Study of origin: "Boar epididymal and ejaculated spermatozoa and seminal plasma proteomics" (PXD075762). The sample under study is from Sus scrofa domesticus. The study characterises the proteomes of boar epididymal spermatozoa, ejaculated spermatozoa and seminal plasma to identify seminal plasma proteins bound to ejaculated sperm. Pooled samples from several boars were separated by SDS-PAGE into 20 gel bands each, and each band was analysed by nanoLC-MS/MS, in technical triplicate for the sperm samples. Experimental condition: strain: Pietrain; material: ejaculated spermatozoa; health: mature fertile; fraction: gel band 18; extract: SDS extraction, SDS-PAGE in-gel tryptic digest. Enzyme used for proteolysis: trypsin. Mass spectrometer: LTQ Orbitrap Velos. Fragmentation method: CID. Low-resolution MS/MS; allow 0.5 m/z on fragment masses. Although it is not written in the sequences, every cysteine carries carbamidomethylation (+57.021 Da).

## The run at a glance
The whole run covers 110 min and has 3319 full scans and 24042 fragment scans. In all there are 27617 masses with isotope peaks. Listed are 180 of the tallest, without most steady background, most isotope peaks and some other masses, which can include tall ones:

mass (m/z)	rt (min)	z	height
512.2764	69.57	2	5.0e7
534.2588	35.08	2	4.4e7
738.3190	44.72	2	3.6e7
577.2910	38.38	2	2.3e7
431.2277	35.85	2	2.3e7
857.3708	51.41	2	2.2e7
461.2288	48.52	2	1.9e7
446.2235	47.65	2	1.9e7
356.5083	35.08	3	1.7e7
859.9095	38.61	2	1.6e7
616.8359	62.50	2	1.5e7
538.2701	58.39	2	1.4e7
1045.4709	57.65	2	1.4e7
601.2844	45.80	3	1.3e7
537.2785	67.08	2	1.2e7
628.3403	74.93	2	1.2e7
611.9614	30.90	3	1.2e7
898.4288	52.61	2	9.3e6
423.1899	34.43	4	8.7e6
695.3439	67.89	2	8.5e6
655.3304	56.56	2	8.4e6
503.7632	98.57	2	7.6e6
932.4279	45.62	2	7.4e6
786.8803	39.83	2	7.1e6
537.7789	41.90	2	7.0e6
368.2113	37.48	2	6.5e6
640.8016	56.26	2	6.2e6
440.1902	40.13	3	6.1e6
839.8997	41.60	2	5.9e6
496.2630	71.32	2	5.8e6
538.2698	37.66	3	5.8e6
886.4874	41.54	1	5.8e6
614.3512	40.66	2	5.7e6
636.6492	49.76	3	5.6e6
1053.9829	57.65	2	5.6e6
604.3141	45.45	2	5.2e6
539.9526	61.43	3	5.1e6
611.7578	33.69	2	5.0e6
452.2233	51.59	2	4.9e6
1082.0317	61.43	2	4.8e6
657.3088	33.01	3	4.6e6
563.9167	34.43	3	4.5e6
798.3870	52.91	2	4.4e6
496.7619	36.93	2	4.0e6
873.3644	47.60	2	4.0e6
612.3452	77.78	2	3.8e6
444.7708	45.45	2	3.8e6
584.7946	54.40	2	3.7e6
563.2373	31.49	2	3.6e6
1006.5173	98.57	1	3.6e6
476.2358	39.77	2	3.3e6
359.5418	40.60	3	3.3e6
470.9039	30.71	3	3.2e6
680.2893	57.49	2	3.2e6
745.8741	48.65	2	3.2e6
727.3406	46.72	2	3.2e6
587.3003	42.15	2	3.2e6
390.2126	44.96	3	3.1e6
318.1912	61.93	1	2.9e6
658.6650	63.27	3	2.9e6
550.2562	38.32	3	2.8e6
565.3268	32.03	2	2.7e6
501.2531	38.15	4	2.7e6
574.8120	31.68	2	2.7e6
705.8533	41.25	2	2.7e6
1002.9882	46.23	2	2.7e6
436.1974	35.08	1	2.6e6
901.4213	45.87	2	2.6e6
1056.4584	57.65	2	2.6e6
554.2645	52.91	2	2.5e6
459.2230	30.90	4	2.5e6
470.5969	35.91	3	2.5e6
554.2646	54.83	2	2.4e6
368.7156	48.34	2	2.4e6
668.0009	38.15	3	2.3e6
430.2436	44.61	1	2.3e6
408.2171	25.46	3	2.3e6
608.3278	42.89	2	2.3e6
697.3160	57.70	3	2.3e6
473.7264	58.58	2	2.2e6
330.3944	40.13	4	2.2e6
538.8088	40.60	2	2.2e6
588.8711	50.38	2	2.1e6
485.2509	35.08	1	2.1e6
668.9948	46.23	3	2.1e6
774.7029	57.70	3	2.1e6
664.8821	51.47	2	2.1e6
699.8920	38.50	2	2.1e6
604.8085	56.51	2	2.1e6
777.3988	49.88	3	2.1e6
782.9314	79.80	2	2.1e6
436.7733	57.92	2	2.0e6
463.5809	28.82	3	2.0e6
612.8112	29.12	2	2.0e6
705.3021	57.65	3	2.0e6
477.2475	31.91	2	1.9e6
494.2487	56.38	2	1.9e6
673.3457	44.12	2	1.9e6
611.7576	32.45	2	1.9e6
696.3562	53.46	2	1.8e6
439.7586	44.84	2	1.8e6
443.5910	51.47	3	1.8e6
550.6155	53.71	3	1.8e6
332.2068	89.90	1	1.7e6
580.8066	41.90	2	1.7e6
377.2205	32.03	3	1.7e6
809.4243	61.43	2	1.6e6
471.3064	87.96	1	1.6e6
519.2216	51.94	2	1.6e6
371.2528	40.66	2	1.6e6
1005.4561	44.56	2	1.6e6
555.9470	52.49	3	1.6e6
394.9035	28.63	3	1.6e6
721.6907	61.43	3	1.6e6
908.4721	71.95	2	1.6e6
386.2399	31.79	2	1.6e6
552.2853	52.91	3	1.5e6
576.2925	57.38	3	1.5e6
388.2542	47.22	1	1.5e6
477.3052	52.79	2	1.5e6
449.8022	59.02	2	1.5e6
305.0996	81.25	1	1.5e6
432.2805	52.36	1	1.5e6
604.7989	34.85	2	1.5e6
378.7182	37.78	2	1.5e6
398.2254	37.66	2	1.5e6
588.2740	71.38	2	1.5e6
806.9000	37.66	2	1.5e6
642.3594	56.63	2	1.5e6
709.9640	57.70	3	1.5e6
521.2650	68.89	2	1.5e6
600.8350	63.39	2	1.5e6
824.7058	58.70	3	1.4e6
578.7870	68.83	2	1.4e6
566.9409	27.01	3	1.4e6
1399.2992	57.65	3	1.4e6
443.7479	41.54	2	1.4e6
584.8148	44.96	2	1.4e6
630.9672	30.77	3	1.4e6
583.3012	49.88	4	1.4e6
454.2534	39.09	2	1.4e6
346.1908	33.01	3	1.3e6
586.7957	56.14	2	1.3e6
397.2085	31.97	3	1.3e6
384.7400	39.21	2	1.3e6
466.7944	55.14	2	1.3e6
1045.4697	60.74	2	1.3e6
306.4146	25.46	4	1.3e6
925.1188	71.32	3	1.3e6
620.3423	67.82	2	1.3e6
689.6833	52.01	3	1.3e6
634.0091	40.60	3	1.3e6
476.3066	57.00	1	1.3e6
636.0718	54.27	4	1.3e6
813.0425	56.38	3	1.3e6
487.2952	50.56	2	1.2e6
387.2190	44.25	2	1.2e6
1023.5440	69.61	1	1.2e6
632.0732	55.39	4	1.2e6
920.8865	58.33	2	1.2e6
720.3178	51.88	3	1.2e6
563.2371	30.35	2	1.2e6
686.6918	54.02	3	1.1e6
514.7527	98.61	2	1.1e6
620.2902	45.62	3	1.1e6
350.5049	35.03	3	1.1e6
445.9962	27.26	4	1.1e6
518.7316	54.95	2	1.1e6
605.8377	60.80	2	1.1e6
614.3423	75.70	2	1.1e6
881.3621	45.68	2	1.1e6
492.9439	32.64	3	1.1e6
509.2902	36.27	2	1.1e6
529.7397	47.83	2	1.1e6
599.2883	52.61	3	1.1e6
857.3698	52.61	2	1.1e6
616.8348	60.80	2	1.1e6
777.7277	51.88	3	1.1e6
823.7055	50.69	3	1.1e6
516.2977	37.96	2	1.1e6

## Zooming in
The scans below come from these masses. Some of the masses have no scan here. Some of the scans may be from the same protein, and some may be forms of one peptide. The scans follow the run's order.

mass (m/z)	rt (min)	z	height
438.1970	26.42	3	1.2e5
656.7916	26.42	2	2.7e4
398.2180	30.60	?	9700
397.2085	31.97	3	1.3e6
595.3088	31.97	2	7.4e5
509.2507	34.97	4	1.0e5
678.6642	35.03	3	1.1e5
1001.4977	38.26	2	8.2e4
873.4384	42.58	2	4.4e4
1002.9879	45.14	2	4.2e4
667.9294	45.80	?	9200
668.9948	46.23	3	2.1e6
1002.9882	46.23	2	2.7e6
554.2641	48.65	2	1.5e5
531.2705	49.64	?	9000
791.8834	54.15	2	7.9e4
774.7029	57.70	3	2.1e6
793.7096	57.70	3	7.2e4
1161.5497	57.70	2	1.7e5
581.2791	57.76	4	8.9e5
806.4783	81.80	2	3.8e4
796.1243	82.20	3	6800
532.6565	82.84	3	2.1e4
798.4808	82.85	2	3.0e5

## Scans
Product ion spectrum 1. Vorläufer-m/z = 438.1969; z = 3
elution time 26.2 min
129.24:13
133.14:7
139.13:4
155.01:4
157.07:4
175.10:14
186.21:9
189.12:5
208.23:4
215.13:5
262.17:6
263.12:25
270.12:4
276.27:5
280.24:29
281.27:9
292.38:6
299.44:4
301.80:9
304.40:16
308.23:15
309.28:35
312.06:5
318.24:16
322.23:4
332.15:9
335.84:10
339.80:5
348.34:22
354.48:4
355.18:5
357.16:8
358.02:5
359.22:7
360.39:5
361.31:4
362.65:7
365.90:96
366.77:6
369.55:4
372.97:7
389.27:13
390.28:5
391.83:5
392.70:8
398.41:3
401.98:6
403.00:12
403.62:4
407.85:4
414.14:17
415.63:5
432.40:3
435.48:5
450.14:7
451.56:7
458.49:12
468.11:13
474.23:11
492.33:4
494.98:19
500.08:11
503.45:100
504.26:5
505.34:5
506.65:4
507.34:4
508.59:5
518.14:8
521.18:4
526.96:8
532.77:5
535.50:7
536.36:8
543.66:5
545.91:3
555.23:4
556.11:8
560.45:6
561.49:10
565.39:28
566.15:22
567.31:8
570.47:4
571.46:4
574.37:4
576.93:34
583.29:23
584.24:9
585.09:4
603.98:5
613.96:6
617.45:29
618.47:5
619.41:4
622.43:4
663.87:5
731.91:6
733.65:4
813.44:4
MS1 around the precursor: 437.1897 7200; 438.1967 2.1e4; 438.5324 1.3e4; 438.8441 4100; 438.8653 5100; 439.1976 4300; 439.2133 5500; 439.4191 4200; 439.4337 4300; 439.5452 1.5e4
What each peak is:
mz,ion
175.10,y1
280.24,a2
304.40,y2
308.23,b2
309.28,y5++
365.90,y6++
468.11,b3
503.45,y8++
560.45,y4
576.93,y9++
583.29,b4
584.24,b4 13C
617.45,y5
618.47,y5 13C
Candidates, best first:
1. CFCDLGKQER (0.99)
From: Thrombospondin type 1 domain containing 8 (A0A8D0T1I1)

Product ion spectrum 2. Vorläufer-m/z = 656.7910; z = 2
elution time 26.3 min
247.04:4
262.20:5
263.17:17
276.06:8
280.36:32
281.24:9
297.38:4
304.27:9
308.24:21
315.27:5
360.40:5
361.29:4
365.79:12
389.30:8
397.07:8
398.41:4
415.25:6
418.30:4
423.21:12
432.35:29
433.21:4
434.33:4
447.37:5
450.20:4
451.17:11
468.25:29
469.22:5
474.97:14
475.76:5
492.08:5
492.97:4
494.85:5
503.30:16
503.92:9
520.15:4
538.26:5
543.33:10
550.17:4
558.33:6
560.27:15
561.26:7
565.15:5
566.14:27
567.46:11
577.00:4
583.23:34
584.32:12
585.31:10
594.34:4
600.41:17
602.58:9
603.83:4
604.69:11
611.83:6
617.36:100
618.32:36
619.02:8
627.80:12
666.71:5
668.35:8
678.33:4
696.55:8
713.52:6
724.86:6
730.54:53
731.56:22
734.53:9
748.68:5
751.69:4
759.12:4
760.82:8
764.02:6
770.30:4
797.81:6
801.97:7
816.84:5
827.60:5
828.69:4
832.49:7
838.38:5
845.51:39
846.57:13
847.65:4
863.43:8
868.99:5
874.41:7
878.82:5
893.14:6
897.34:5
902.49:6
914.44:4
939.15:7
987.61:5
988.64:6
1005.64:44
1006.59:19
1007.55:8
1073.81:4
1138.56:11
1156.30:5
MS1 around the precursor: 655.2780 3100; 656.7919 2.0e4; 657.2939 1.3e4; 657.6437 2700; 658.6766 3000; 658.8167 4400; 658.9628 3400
The same neutral mass as scan 1, in a different charge state and at about the same time. The peaks in common include scan 1's b2, b3, b4, y2, y4, y5, y6++ and y8++.
What each peak is:
mz,ion
280.36,a2
304.27,y2
308.24,b2
365.79,y6++
415.25,y3-NH3
432.35,y3
433.21,y3 13C
450.20,b3-H2O
451.17,b3-NH3
468.25,b3
469.22,b3 13C
503.30,y8++
543.33,y4-NH3
560.27,y4
561.26,y4 13C
565.15,b4-H2O
583.23,b4
584.32,b4 13C
600.41,y5-NH3
617.36,y5
618.32,y5 13C
668.35,a5
678.33,b5-H2O
713.52,y6-NH3
730.54,y6
731.56,y6 13C
827.60,y7-H2O
845.51,y7
846.57,y7 13C
863.43,b7-H2O
987.61,y8-H2O
1005.64,y8
1006.59,y8 13C
1138.56,b9
Candidates, best first:
1. CFCDLGKQER (0.99)
From: Thrombospondin type 1 domain containing 8 (A0A8D0T1I1)

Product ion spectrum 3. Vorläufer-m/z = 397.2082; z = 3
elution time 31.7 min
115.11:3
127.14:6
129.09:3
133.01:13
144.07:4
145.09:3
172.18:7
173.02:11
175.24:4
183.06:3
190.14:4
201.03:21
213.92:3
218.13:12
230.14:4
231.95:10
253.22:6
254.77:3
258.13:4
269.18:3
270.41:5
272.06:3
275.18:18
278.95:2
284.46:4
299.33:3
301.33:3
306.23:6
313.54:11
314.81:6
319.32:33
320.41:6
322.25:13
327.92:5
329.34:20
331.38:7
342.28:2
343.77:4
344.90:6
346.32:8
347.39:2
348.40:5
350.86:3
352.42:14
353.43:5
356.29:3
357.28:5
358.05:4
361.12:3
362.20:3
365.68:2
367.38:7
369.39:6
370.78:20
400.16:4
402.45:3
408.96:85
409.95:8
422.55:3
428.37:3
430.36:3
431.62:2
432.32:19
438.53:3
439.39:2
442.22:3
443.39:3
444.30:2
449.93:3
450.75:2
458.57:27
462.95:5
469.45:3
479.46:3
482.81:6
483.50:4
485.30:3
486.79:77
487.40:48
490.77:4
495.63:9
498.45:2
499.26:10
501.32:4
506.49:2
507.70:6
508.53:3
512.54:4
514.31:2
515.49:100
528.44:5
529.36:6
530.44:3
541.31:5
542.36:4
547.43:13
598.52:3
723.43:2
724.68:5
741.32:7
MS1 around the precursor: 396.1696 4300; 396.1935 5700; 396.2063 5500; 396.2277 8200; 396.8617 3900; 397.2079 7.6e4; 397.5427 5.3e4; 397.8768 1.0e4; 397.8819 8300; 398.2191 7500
What each peak is:
mz,ion
133.01,a1
175.24,y1
218.13,b2
275.18,b3
313.54,b6-H2O++
319.32,y3
322.25,b6++
346.32,a4
352.42,y6++
370.78,b7-H2O++
408.96,y7++
432.32,y4
458.57,y8++
486.79,y9++
499.26,b10-H2O++
515.49,y10++
547.43,y5
Candidates, best first:
1. CGGVLRDLSGR (0.99)
From: CUB domain-containing protein (A0A8D0STT1)

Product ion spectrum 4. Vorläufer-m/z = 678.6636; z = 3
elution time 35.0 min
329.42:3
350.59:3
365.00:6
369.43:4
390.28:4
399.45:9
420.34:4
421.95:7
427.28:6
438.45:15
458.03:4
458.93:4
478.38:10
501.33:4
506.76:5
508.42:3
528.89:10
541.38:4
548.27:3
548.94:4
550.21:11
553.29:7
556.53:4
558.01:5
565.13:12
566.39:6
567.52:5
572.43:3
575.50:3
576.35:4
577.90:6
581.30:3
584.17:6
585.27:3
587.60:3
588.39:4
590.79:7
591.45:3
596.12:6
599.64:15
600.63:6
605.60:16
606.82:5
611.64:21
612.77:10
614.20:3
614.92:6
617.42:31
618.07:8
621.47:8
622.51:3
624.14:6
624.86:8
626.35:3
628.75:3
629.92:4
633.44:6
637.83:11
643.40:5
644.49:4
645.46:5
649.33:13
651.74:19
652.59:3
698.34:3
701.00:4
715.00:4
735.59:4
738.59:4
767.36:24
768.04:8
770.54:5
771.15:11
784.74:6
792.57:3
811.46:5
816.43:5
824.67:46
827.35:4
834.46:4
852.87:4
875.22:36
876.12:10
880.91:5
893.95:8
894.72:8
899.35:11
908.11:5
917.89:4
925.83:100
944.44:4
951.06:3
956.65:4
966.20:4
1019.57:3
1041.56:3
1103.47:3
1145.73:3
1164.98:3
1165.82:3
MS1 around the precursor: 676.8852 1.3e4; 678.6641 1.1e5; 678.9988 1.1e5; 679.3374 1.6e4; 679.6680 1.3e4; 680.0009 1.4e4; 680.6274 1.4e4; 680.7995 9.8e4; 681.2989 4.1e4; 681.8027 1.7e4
What each peak is:
mz,ion
438.45,y4
478.38,y8++
501.33,b5
528.89,y9++
550.21,y13+++
566.39,y5
617.42,y15+++
637.83,y10++
767.36,y12++
824.67,y13++
875.22,y14++
925.83,y15++
Candidates, best first:
1. ALTTNCVW(+31.99)TIEM(+15.99)KPGHK (0.85)
From: Carbohydrate-binding protein AQN-3 (P24020) (or a close relative)

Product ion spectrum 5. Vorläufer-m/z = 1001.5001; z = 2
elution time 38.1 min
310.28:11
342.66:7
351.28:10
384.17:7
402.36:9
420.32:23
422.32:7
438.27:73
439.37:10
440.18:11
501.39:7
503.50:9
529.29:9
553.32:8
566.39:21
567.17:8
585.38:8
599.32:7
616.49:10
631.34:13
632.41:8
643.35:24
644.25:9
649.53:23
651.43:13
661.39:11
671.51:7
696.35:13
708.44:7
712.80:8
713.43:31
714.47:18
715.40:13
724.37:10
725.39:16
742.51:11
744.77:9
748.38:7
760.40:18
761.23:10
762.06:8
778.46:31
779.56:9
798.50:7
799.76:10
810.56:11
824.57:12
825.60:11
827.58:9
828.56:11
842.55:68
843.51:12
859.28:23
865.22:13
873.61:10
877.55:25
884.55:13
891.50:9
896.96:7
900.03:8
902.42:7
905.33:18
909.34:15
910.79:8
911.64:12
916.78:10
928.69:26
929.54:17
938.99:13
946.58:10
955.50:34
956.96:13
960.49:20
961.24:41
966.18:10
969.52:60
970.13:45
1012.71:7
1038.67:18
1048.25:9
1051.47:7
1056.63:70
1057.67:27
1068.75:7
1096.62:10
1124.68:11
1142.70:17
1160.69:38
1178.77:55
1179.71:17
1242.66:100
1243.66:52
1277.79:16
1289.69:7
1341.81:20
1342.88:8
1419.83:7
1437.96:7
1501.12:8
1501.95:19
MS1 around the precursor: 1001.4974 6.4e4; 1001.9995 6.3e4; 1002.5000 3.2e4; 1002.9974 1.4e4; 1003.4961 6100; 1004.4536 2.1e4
Against scan 4, the neutral mass is about 31.98 Da lighter. Recurring here: scan 4's b5, y4 and y5.
What each peak is:
mz,ion
420.32,y4-H2O
438.27,y4
439.37,y4 13C
501.39,b5
566.39,y5
643.35,b6-H2O
661.39,b6
671.51,y11++
713.43,y6
714.47,y6 13C
760.40,b7
761.23,b7 13C
842.55,y7
843.51,y7 13C
946.58,b8
955.50,y8
966.18,y16++
1056.63,y9
1057.67,y9 13C
1142.70,b10-H2O
1160.69,b10
1242.66,y10
1243.66,y10 13C
1289.69,b11
1341.81,y11
1342.88,y11 13C
1419.83,b12-NH3
Candidates, best first:
1. ALTTNCVWTIEM(+15.99)KPGHK (0.99)
From: Carbohydrate-binding protein AQN-3 (P24020) (or a close relative)

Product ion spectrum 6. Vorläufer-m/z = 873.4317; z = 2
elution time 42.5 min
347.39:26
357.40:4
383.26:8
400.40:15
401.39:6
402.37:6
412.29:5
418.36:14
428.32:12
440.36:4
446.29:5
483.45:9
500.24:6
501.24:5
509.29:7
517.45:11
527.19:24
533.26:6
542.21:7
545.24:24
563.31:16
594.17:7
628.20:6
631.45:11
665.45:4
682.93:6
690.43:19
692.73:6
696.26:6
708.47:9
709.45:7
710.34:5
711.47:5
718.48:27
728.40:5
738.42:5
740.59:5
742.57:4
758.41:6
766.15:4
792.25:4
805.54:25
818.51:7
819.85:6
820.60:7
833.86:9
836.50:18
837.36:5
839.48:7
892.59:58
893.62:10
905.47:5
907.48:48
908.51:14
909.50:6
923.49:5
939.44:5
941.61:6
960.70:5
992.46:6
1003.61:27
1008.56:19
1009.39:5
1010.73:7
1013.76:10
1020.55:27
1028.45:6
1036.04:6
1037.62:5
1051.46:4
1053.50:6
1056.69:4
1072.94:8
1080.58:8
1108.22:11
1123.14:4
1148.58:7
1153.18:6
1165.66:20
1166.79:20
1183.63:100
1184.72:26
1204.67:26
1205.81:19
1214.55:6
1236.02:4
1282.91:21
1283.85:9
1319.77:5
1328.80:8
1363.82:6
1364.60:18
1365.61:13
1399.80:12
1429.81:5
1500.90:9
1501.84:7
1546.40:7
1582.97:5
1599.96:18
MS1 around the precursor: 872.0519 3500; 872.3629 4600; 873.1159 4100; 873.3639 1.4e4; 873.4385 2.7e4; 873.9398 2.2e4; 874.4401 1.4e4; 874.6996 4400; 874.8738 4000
What each peak is:
mz,ion
347.39,y3
400.40,y4-H2O
418.36,y4
446.29,b5-H2O
517.45,y5
545.24,b6-H2O
563.31,b6
631.45,y6
708.47,b7-H2O
718.48,y7
805.54,y8
836.50,b8-H2O
892.59,y9
893.62,y9 13C
923.49,b9-H2O
941.61,b9
1003.61,y10-NH3
1020.55,y10
1028.45,b10
1165.66,y11-H2O
1183.63,y11
1184.72,y11 13C
1282.91,y12
1283.85,y12 13C
1328.80,b13
1399.80,b14
1429.81,y13
1500.90,b15
1501.84,b15 13C
1582.97,b16-NH3
1599.96,b16
Candidates, best first:
1. GGTTFVYQSSSNVATVK (0.90)
From: a variant or close relative of Carbohydrate-binding protein AQN-3 (P24020)

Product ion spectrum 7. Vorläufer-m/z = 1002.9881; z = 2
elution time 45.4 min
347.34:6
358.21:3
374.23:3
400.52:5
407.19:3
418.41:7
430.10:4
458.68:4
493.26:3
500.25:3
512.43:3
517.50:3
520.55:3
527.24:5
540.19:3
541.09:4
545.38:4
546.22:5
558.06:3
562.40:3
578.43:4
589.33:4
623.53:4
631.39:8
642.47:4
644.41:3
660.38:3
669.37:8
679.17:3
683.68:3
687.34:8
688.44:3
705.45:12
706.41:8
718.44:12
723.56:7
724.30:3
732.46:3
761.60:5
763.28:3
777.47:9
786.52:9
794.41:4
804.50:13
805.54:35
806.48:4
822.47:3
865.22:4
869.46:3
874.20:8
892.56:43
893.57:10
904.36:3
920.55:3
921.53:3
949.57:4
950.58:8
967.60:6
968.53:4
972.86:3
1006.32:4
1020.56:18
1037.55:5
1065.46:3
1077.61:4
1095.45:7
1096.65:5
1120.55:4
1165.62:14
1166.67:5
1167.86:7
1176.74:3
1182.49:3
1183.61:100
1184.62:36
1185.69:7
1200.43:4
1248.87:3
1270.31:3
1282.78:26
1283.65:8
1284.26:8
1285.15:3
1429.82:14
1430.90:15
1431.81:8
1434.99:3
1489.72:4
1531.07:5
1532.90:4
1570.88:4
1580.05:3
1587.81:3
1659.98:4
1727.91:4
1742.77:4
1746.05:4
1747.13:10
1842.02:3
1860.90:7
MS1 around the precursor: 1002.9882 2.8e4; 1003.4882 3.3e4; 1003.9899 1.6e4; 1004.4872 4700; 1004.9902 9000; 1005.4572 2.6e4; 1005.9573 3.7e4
Relative to scan 6, this peptide measures about 259.11 Da heavier. Shared peaks include that scan's y6, y7, y8, y9, y10, y11, y12 and y13. Moved by the same mass: scan 6's b6 to 822.47 (b8 here), b13 to 1587.81 (b15 here).
What each peak is:
mz,ion
347.34,y3
374.23,b4
418.41,y4
517.50,y5
631.39,y6
705.45,b7-H2O
718.44,y7
794.41,a8
804.50,b8-H2O
805.54,y8
806.48,y8 13C
822.47,b8
892.56,y9
893.57,y9 13C
1020.56,y10
1095.45,b10-H2O
1165.62,y11-H2O
1182.49,b11-H2O
1183.61,y11
1184.62,y11 13C
1282.78,y12
1283.65,y12 13C
1429.82,y13
1430.90,y13 13C
1587.81,b15
1727.91,y17-H2O
1742.77,b17-NH3
1746.05,y17
Candidates, best first:
1. VCGGTTFVYQSSSNVATVK (0.99)
From: a variant or close relative of Carbohydrate-binding protein AQN-3 (P24020)

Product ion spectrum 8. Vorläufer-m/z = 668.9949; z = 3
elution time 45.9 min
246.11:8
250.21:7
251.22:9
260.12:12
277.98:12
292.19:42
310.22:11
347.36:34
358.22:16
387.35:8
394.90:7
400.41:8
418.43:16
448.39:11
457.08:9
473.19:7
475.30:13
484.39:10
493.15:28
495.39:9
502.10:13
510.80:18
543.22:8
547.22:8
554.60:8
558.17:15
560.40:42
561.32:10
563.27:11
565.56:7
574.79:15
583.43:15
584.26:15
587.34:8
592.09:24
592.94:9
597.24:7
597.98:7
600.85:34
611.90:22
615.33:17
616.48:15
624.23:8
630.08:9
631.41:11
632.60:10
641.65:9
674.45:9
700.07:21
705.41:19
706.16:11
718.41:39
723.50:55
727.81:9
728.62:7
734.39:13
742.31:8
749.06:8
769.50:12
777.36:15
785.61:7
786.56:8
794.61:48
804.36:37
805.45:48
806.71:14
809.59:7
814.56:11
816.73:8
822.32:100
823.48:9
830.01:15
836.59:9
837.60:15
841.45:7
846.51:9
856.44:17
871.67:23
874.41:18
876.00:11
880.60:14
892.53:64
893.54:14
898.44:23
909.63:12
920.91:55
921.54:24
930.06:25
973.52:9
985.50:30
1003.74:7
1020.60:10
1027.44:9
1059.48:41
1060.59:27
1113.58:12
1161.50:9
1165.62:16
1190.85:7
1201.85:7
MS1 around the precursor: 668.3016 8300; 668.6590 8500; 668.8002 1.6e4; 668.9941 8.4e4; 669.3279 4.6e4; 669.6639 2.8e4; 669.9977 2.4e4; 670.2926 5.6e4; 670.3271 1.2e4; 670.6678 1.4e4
The same neutral mass as scan 7, at another charge. The peaks in common include scan 7's b8, y3, y4, y6, y7, y8, y9 and y10.
What each peak is:
mz,ion
246.11,y2
260.12,b2
347.36,y3
400.41,y4-H2O
418.43,y4
475.30,b5
484.39,b9-H2O++
510.80,y10++
600.85,b11++
631.41,y6
718.41,y7
723.50,b7
785.61,b15-H2O++
794.61,b15++
804.36,b8-H2O
805.45,y8
816.73,y15++
822.32,b8
823.48,b8 13C
830.01,b16++
880.60,b17++
892.53,y9
893.54,y9 13C
920.91,b18-H2O++
930.06,b18++
985.50,b9
1020.60,y10
1113.58,b10
Candidates, best first:
1. VCGGTTFVYQSSSNVATVK (0.99)
From: a variant or close relative of Carbohydrate-binding protein AQN-3 (P24020)

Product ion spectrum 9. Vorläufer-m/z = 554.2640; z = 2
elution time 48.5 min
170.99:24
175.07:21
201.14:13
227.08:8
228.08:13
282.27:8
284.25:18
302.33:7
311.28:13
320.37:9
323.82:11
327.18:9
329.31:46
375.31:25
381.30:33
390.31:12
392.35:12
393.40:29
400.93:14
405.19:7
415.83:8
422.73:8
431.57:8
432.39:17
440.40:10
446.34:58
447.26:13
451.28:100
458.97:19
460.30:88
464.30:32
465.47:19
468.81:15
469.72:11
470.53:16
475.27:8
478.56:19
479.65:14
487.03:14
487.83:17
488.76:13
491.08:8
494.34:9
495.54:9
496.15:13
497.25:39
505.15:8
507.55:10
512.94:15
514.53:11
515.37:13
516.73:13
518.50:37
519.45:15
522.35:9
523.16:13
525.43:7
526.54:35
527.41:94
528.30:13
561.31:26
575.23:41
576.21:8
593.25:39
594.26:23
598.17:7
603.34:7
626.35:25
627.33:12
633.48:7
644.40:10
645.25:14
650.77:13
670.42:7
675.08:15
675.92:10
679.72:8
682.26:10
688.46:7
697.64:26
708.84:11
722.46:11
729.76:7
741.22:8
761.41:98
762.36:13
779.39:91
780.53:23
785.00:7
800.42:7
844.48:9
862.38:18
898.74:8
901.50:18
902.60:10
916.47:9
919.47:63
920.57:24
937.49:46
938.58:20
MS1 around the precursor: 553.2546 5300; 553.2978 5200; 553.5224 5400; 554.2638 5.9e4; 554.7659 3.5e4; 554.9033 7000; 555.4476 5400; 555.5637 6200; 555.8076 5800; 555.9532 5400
What each peak is:
mz,ion
175.07,y1
228.08,b2
311.28,b3-H2O
329.31,b3
432.39,y3
460.30,b4
561.31,y4
779.39,y6
780.53,y6 13C
916.47,b8-NH3
Candidates, best first:
1. ARTMSEQER (0.65)
From: poly(A)-specific ribonuclease (CNOT6, F1S5Q4), if the peptide is right

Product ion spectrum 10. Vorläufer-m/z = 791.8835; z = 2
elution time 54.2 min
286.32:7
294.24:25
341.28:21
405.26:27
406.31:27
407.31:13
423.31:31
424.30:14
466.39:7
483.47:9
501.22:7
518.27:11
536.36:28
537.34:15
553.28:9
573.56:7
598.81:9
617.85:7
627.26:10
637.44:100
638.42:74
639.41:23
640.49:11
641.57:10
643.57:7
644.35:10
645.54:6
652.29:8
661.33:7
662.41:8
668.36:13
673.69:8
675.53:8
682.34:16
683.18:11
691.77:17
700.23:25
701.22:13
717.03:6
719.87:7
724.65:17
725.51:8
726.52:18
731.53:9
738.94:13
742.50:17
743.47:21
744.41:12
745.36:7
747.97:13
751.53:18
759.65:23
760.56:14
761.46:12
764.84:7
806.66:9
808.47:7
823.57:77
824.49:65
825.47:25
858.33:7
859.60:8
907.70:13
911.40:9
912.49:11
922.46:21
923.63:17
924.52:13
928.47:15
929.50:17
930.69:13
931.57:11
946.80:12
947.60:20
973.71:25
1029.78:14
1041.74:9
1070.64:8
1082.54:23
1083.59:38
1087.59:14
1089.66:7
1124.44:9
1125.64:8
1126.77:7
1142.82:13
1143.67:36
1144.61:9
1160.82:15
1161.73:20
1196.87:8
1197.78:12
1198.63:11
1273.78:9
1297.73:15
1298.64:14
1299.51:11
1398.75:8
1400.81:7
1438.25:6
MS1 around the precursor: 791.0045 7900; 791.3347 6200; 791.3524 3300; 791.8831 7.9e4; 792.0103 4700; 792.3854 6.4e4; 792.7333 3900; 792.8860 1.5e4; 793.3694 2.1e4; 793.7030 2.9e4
Against scan 5, the neutral mass is about 419.23 Da lighter. Shared peaks include scan 5's b5 and b6. Moved by the same mass: that scan's y6 to 294.24 (y2 here), y7 to 423.31 (y3 here), y8 to 536.36 (y4 here), y9 to 637.44 (y5 here), y10 to 823.57 (y6 here).
What each peak is:
mz,ion
286.32,b3
294.24,y2
405.26,y3-H2O
423.31,y3
501.22,b5
536.36,y4
598.81,y9++
637.44,y5
644.35,b6-NH3
661.33,b6
742.50,b7-H2O
743.47,b7-NH3
744.41,b7-NH3 13C
823.57,y6
922.46,y7
928.47,b8-H2O
929.50,b8-NH3
1082.54,y8
1143.67,b10-NH3
1144.61,b10-NH3 13C
1297.73,y10
1298.64,y10 13C
1398.75,y11
Candidates, best first:
1. ALTTNCVWTIEM(+15.99)K (0.99)
From: Carbohydrate-binding protein AQN-3 (P24020) (or a close relative)

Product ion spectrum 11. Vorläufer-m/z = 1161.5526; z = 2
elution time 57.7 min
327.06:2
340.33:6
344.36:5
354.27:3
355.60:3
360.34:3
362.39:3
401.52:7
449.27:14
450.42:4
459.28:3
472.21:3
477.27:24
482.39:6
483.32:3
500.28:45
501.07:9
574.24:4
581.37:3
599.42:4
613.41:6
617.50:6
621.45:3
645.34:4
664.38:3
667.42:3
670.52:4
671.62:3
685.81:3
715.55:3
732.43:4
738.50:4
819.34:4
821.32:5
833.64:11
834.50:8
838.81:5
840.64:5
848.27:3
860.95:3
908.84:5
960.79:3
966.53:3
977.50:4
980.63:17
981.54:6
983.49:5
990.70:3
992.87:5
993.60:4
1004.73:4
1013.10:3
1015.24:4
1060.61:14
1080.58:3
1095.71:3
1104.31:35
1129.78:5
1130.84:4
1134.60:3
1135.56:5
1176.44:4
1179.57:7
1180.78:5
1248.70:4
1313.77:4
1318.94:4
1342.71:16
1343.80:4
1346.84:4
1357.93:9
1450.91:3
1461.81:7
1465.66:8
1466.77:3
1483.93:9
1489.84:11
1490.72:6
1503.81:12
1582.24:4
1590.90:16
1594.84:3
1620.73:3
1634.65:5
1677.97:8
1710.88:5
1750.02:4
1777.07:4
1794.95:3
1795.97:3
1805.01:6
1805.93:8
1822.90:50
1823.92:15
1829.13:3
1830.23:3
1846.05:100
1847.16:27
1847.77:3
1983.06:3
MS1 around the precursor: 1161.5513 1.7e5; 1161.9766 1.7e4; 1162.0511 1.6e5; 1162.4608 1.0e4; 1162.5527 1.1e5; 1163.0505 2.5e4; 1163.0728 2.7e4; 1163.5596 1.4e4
What each peak is:
mz,ion
340.33,b3
449.27,a4
459.28,b4-H2O
477.27,b4
482.39,y5-H2O
500.28,y5
574.24,b5
613.41,y6
645.34,b6
670.52,y7
732.43,b7
819.34,b8
833.64,y8
966.53,b9
980.63,y9
981.54,y9 13C
1060.61,y19++
1080.58,b10
1104.31,y20++
1179.57,b11
1342.71,b12
1343.80,b12 13C
1489.84,b13
1490.72,b13 13C
1503.81,y13
1590.90,y14
1677.97,y15
1794.95,a16
1805.01,b16-H2O
1822.90,b16
1823.92,b16 13C
1846.05,y17
1847.16,y17 13C
1983.06,y18
Candidates, best first:
1. DSHHPASSFNVYFYGIPQGAK (0.99)
From: Carbohydrate-binding protein AQN-3 (P24020)

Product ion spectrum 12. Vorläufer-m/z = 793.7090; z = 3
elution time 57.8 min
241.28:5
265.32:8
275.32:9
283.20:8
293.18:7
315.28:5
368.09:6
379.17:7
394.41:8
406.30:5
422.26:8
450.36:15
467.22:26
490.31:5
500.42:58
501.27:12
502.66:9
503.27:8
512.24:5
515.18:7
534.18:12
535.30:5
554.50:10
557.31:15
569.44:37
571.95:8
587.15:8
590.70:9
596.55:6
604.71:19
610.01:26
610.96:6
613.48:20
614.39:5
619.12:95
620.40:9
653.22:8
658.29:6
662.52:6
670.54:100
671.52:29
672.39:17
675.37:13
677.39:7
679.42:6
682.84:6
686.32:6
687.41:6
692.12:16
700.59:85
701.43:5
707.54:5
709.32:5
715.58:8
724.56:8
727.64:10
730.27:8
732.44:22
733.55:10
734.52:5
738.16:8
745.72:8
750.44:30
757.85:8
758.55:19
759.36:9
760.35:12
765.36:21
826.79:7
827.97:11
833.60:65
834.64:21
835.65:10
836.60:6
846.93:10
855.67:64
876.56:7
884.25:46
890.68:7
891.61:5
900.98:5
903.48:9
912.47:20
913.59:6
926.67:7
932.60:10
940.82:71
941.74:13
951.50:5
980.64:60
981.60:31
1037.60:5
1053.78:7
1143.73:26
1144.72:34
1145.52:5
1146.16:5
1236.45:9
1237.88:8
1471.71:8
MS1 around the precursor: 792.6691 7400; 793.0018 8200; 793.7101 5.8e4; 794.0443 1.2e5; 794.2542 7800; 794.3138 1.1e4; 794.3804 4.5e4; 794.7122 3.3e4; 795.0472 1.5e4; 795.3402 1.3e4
What each peak is: -
Candidates, best first: unidentified

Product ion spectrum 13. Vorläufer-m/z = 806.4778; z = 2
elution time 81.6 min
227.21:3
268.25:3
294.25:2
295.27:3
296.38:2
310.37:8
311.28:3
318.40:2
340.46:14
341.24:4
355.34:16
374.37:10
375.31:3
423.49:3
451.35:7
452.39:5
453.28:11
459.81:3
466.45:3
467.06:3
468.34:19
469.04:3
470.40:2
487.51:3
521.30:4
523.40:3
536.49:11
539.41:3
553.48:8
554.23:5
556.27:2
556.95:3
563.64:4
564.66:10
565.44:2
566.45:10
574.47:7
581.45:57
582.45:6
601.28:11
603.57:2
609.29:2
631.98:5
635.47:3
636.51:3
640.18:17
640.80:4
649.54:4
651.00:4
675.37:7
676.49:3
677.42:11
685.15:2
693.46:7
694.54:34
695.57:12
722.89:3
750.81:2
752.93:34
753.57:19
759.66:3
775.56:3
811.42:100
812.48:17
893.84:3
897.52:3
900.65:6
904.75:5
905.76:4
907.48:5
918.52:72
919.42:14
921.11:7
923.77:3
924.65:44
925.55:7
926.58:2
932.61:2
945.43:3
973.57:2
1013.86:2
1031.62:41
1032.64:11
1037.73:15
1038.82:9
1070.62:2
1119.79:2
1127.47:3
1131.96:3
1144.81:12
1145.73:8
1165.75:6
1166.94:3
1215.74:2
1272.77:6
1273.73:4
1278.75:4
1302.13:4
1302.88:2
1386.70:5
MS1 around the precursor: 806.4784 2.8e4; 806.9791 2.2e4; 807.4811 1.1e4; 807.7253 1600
What each peak is: -
Candidates, best first: unknown

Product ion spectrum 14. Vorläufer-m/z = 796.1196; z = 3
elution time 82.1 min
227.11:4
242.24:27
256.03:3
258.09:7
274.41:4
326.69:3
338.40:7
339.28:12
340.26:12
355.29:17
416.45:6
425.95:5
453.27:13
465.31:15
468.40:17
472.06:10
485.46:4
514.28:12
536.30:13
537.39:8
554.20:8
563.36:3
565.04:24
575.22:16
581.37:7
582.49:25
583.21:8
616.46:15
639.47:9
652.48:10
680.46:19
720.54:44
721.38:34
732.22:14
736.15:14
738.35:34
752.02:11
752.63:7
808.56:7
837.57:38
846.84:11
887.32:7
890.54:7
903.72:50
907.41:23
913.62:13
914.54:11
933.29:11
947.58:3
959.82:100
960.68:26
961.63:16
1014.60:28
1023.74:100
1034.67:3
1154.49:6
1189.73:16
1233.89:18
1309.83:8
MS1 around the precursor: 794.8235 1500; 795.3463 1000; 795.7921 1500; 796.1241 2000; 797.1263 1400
What each peak is:
mz,ion
227.11,b2
274.41,y2
340.26,b3
468.40,b4
563.36,b5-H2O
565.04,y14+++
581.37,b5
808.56,y6
846.84,y14++
903.72,y15++
959.82,y16++
1023.74,y17++
1233.89,b11
Candidates, best first:
1. IILQILPLN(+0.98)LTCGKEYLEVR (0.55)
From: Carbohydrate-binding protein AQN-3 (P24020), if the peptide is right

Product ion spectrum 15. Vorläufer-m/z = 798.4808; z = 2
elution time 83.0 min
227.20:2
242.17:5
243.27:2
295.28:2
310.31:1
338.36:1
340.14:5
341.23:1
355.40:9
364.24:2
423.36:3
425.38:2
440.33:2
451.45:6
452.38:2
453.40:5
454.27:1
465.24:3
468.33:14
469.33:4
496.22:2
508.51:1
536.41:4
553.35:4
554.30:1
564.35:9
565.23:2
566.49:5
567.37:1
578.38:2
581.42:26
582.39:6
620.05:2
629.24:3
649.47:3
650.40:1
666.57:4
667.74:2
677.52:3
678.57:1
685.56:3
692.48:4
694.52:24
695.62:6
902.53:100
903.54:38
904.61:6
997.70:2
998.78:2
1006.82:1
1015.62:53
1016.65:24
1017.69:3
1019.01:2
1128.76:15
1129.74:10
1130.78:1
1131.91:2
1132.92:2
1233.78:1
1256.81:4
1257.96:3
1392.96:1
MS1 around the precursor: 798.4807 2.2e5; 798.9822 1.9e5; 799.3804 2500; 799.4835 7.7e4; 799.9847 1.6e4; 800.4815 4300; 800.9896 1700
What each peak is:
mz,ion
227.20,b2
364.24,y3
440.33,a4
451.45,b4-NH3
452.38,b4-NH3 13C
465.24,y4
468.33,b4
469.33,b4 13C
553.35,a5
564.35,b5-NH3
565.23,b5-NH3 13C
578.38,y5
581.42,b5
582.39,b5 13C
666.57,a6
677.52,b6-NH3
678.57,b6-NH3 13C
685.56,y12++
692.48,y6
694.52,b6
695.62,b6 13C
902.53,y8
903.54,y8 13C
1015.62,y9
1016.65,y9 13C
1128.76,y10
1129.74,y10 13C
1131.91,b10
1132.92,b10 13C
1256.81,y11
1257.96,y11 13C
Candidates, best first:
1. IILQILPLNLTCGK (0.99)
From: Carbohydrate-binding protein AQN-3 (P24020)

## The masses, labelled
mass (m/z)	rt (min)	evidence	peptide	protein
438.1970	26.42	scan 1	CFCDLGKQER	Thrombospondin type 1 domain containing 8 (A0A8D0T1I1)
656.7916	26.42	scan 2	CFCDLGKQER	Thrombospondin type 1 domain containing 8 (A0A8D0T1I1)
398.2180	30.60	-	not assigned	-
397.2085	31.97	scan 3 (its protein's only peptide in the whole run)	CGGVLRDLSGR	CUB domain-containing protein (A0A8D0STT1) (rests on one peptide)
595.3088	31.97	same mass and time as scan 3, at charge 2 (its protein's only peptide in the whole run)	CGGVLRDLSGR	CUB domain-containing protein (A0A8D0STT1) (rests on one peptide)
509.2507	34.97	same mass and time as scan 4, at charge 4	ALTTNCVW(+31.99)TIEM(+15.99)KPGHK	Carbohydrate-binding protein AQN-3 (P24020) (or a close relative)
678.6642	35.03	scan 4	ALTTNCVW(+31.99)TIEM(+15.99)KPGHK	Carbohydrate-binding protein AQN-3 (P24020) (or a close relative)
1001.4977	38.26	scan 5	ALTTNCVWTIEM(+15.99)KPGHK	Carbohydrate-binding protein AQN-3 (P24020) (or a close relative)
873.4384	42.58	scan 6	GGTTFVYQSSSNVATVK	a variant or close relative of Carbohydrate-binding protein AQN-3 (P24020)
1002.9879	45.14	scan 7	VCGGTTFVYQSSSNVATVK	a variant or close relative of Carbohydrate-binding protein AQN-3 (P24020)
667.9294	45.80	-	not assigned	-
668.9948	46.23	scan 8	VCGGTTFVYQSSSNVATVK	a variant or close relative of Carbohydrate-binding protein AQN-3 (P24020)
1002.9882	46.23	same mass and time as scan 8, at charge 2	VCGGTTFVYQSSSNVATVK	a variant or close relative of Carbohydrate-binding protein AQN-3 (P24020)
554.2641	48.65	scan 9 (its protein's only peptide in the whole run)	ARTMSEQER (uncertain)	CNOT6, if the peptide is right (rests on one peptide)
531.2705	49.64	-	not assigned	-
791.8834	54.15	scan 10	ALTTNCVWTIEM(+15.99)K	Carbohydrate-binding protein AQN-3 (P24020) (or a close relative)
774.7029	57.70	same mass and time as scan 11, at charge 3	DSHHPASSFNVYFYGIPQGAK	Carbohydrate-binding protein AQN-3 (P24020)
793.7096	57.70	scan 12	not assigned	-
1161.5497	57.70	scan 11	DSHHPASSFNVYFYGIPQGAK	Carbohydrate-binding protein AQN-3 (P24020)
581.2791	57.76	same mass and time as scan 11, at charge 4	DSHHPASSFNVYFYGIPQGAK	Carbohydrate-binding protein AQN-3 (P24020)
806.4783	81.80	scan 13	not assigned	-
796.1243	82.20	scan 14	IILQILPLN(+0.98)LTCGKEYLEVR (uncertain)	Carbohydrate-binding protein AQN-3 (P24020), if the peptide is right
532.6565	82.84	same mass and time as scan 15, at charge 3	IILQILPLNLTCGK	Carbohydrate-binding protein AQN-3 (P24020)
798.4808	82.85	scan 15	IILQILPLNLTCGK	Carbohydrate-binding protein AQN-3 (P24020)

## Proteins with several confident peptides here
- Scans 4, 5, 6, 7, 8, 10, 11 and 15: 6 peptides of Carbohydrate-binding protein AQN-3 (P24020) or of its close relatives. Scan 14 may belong here too.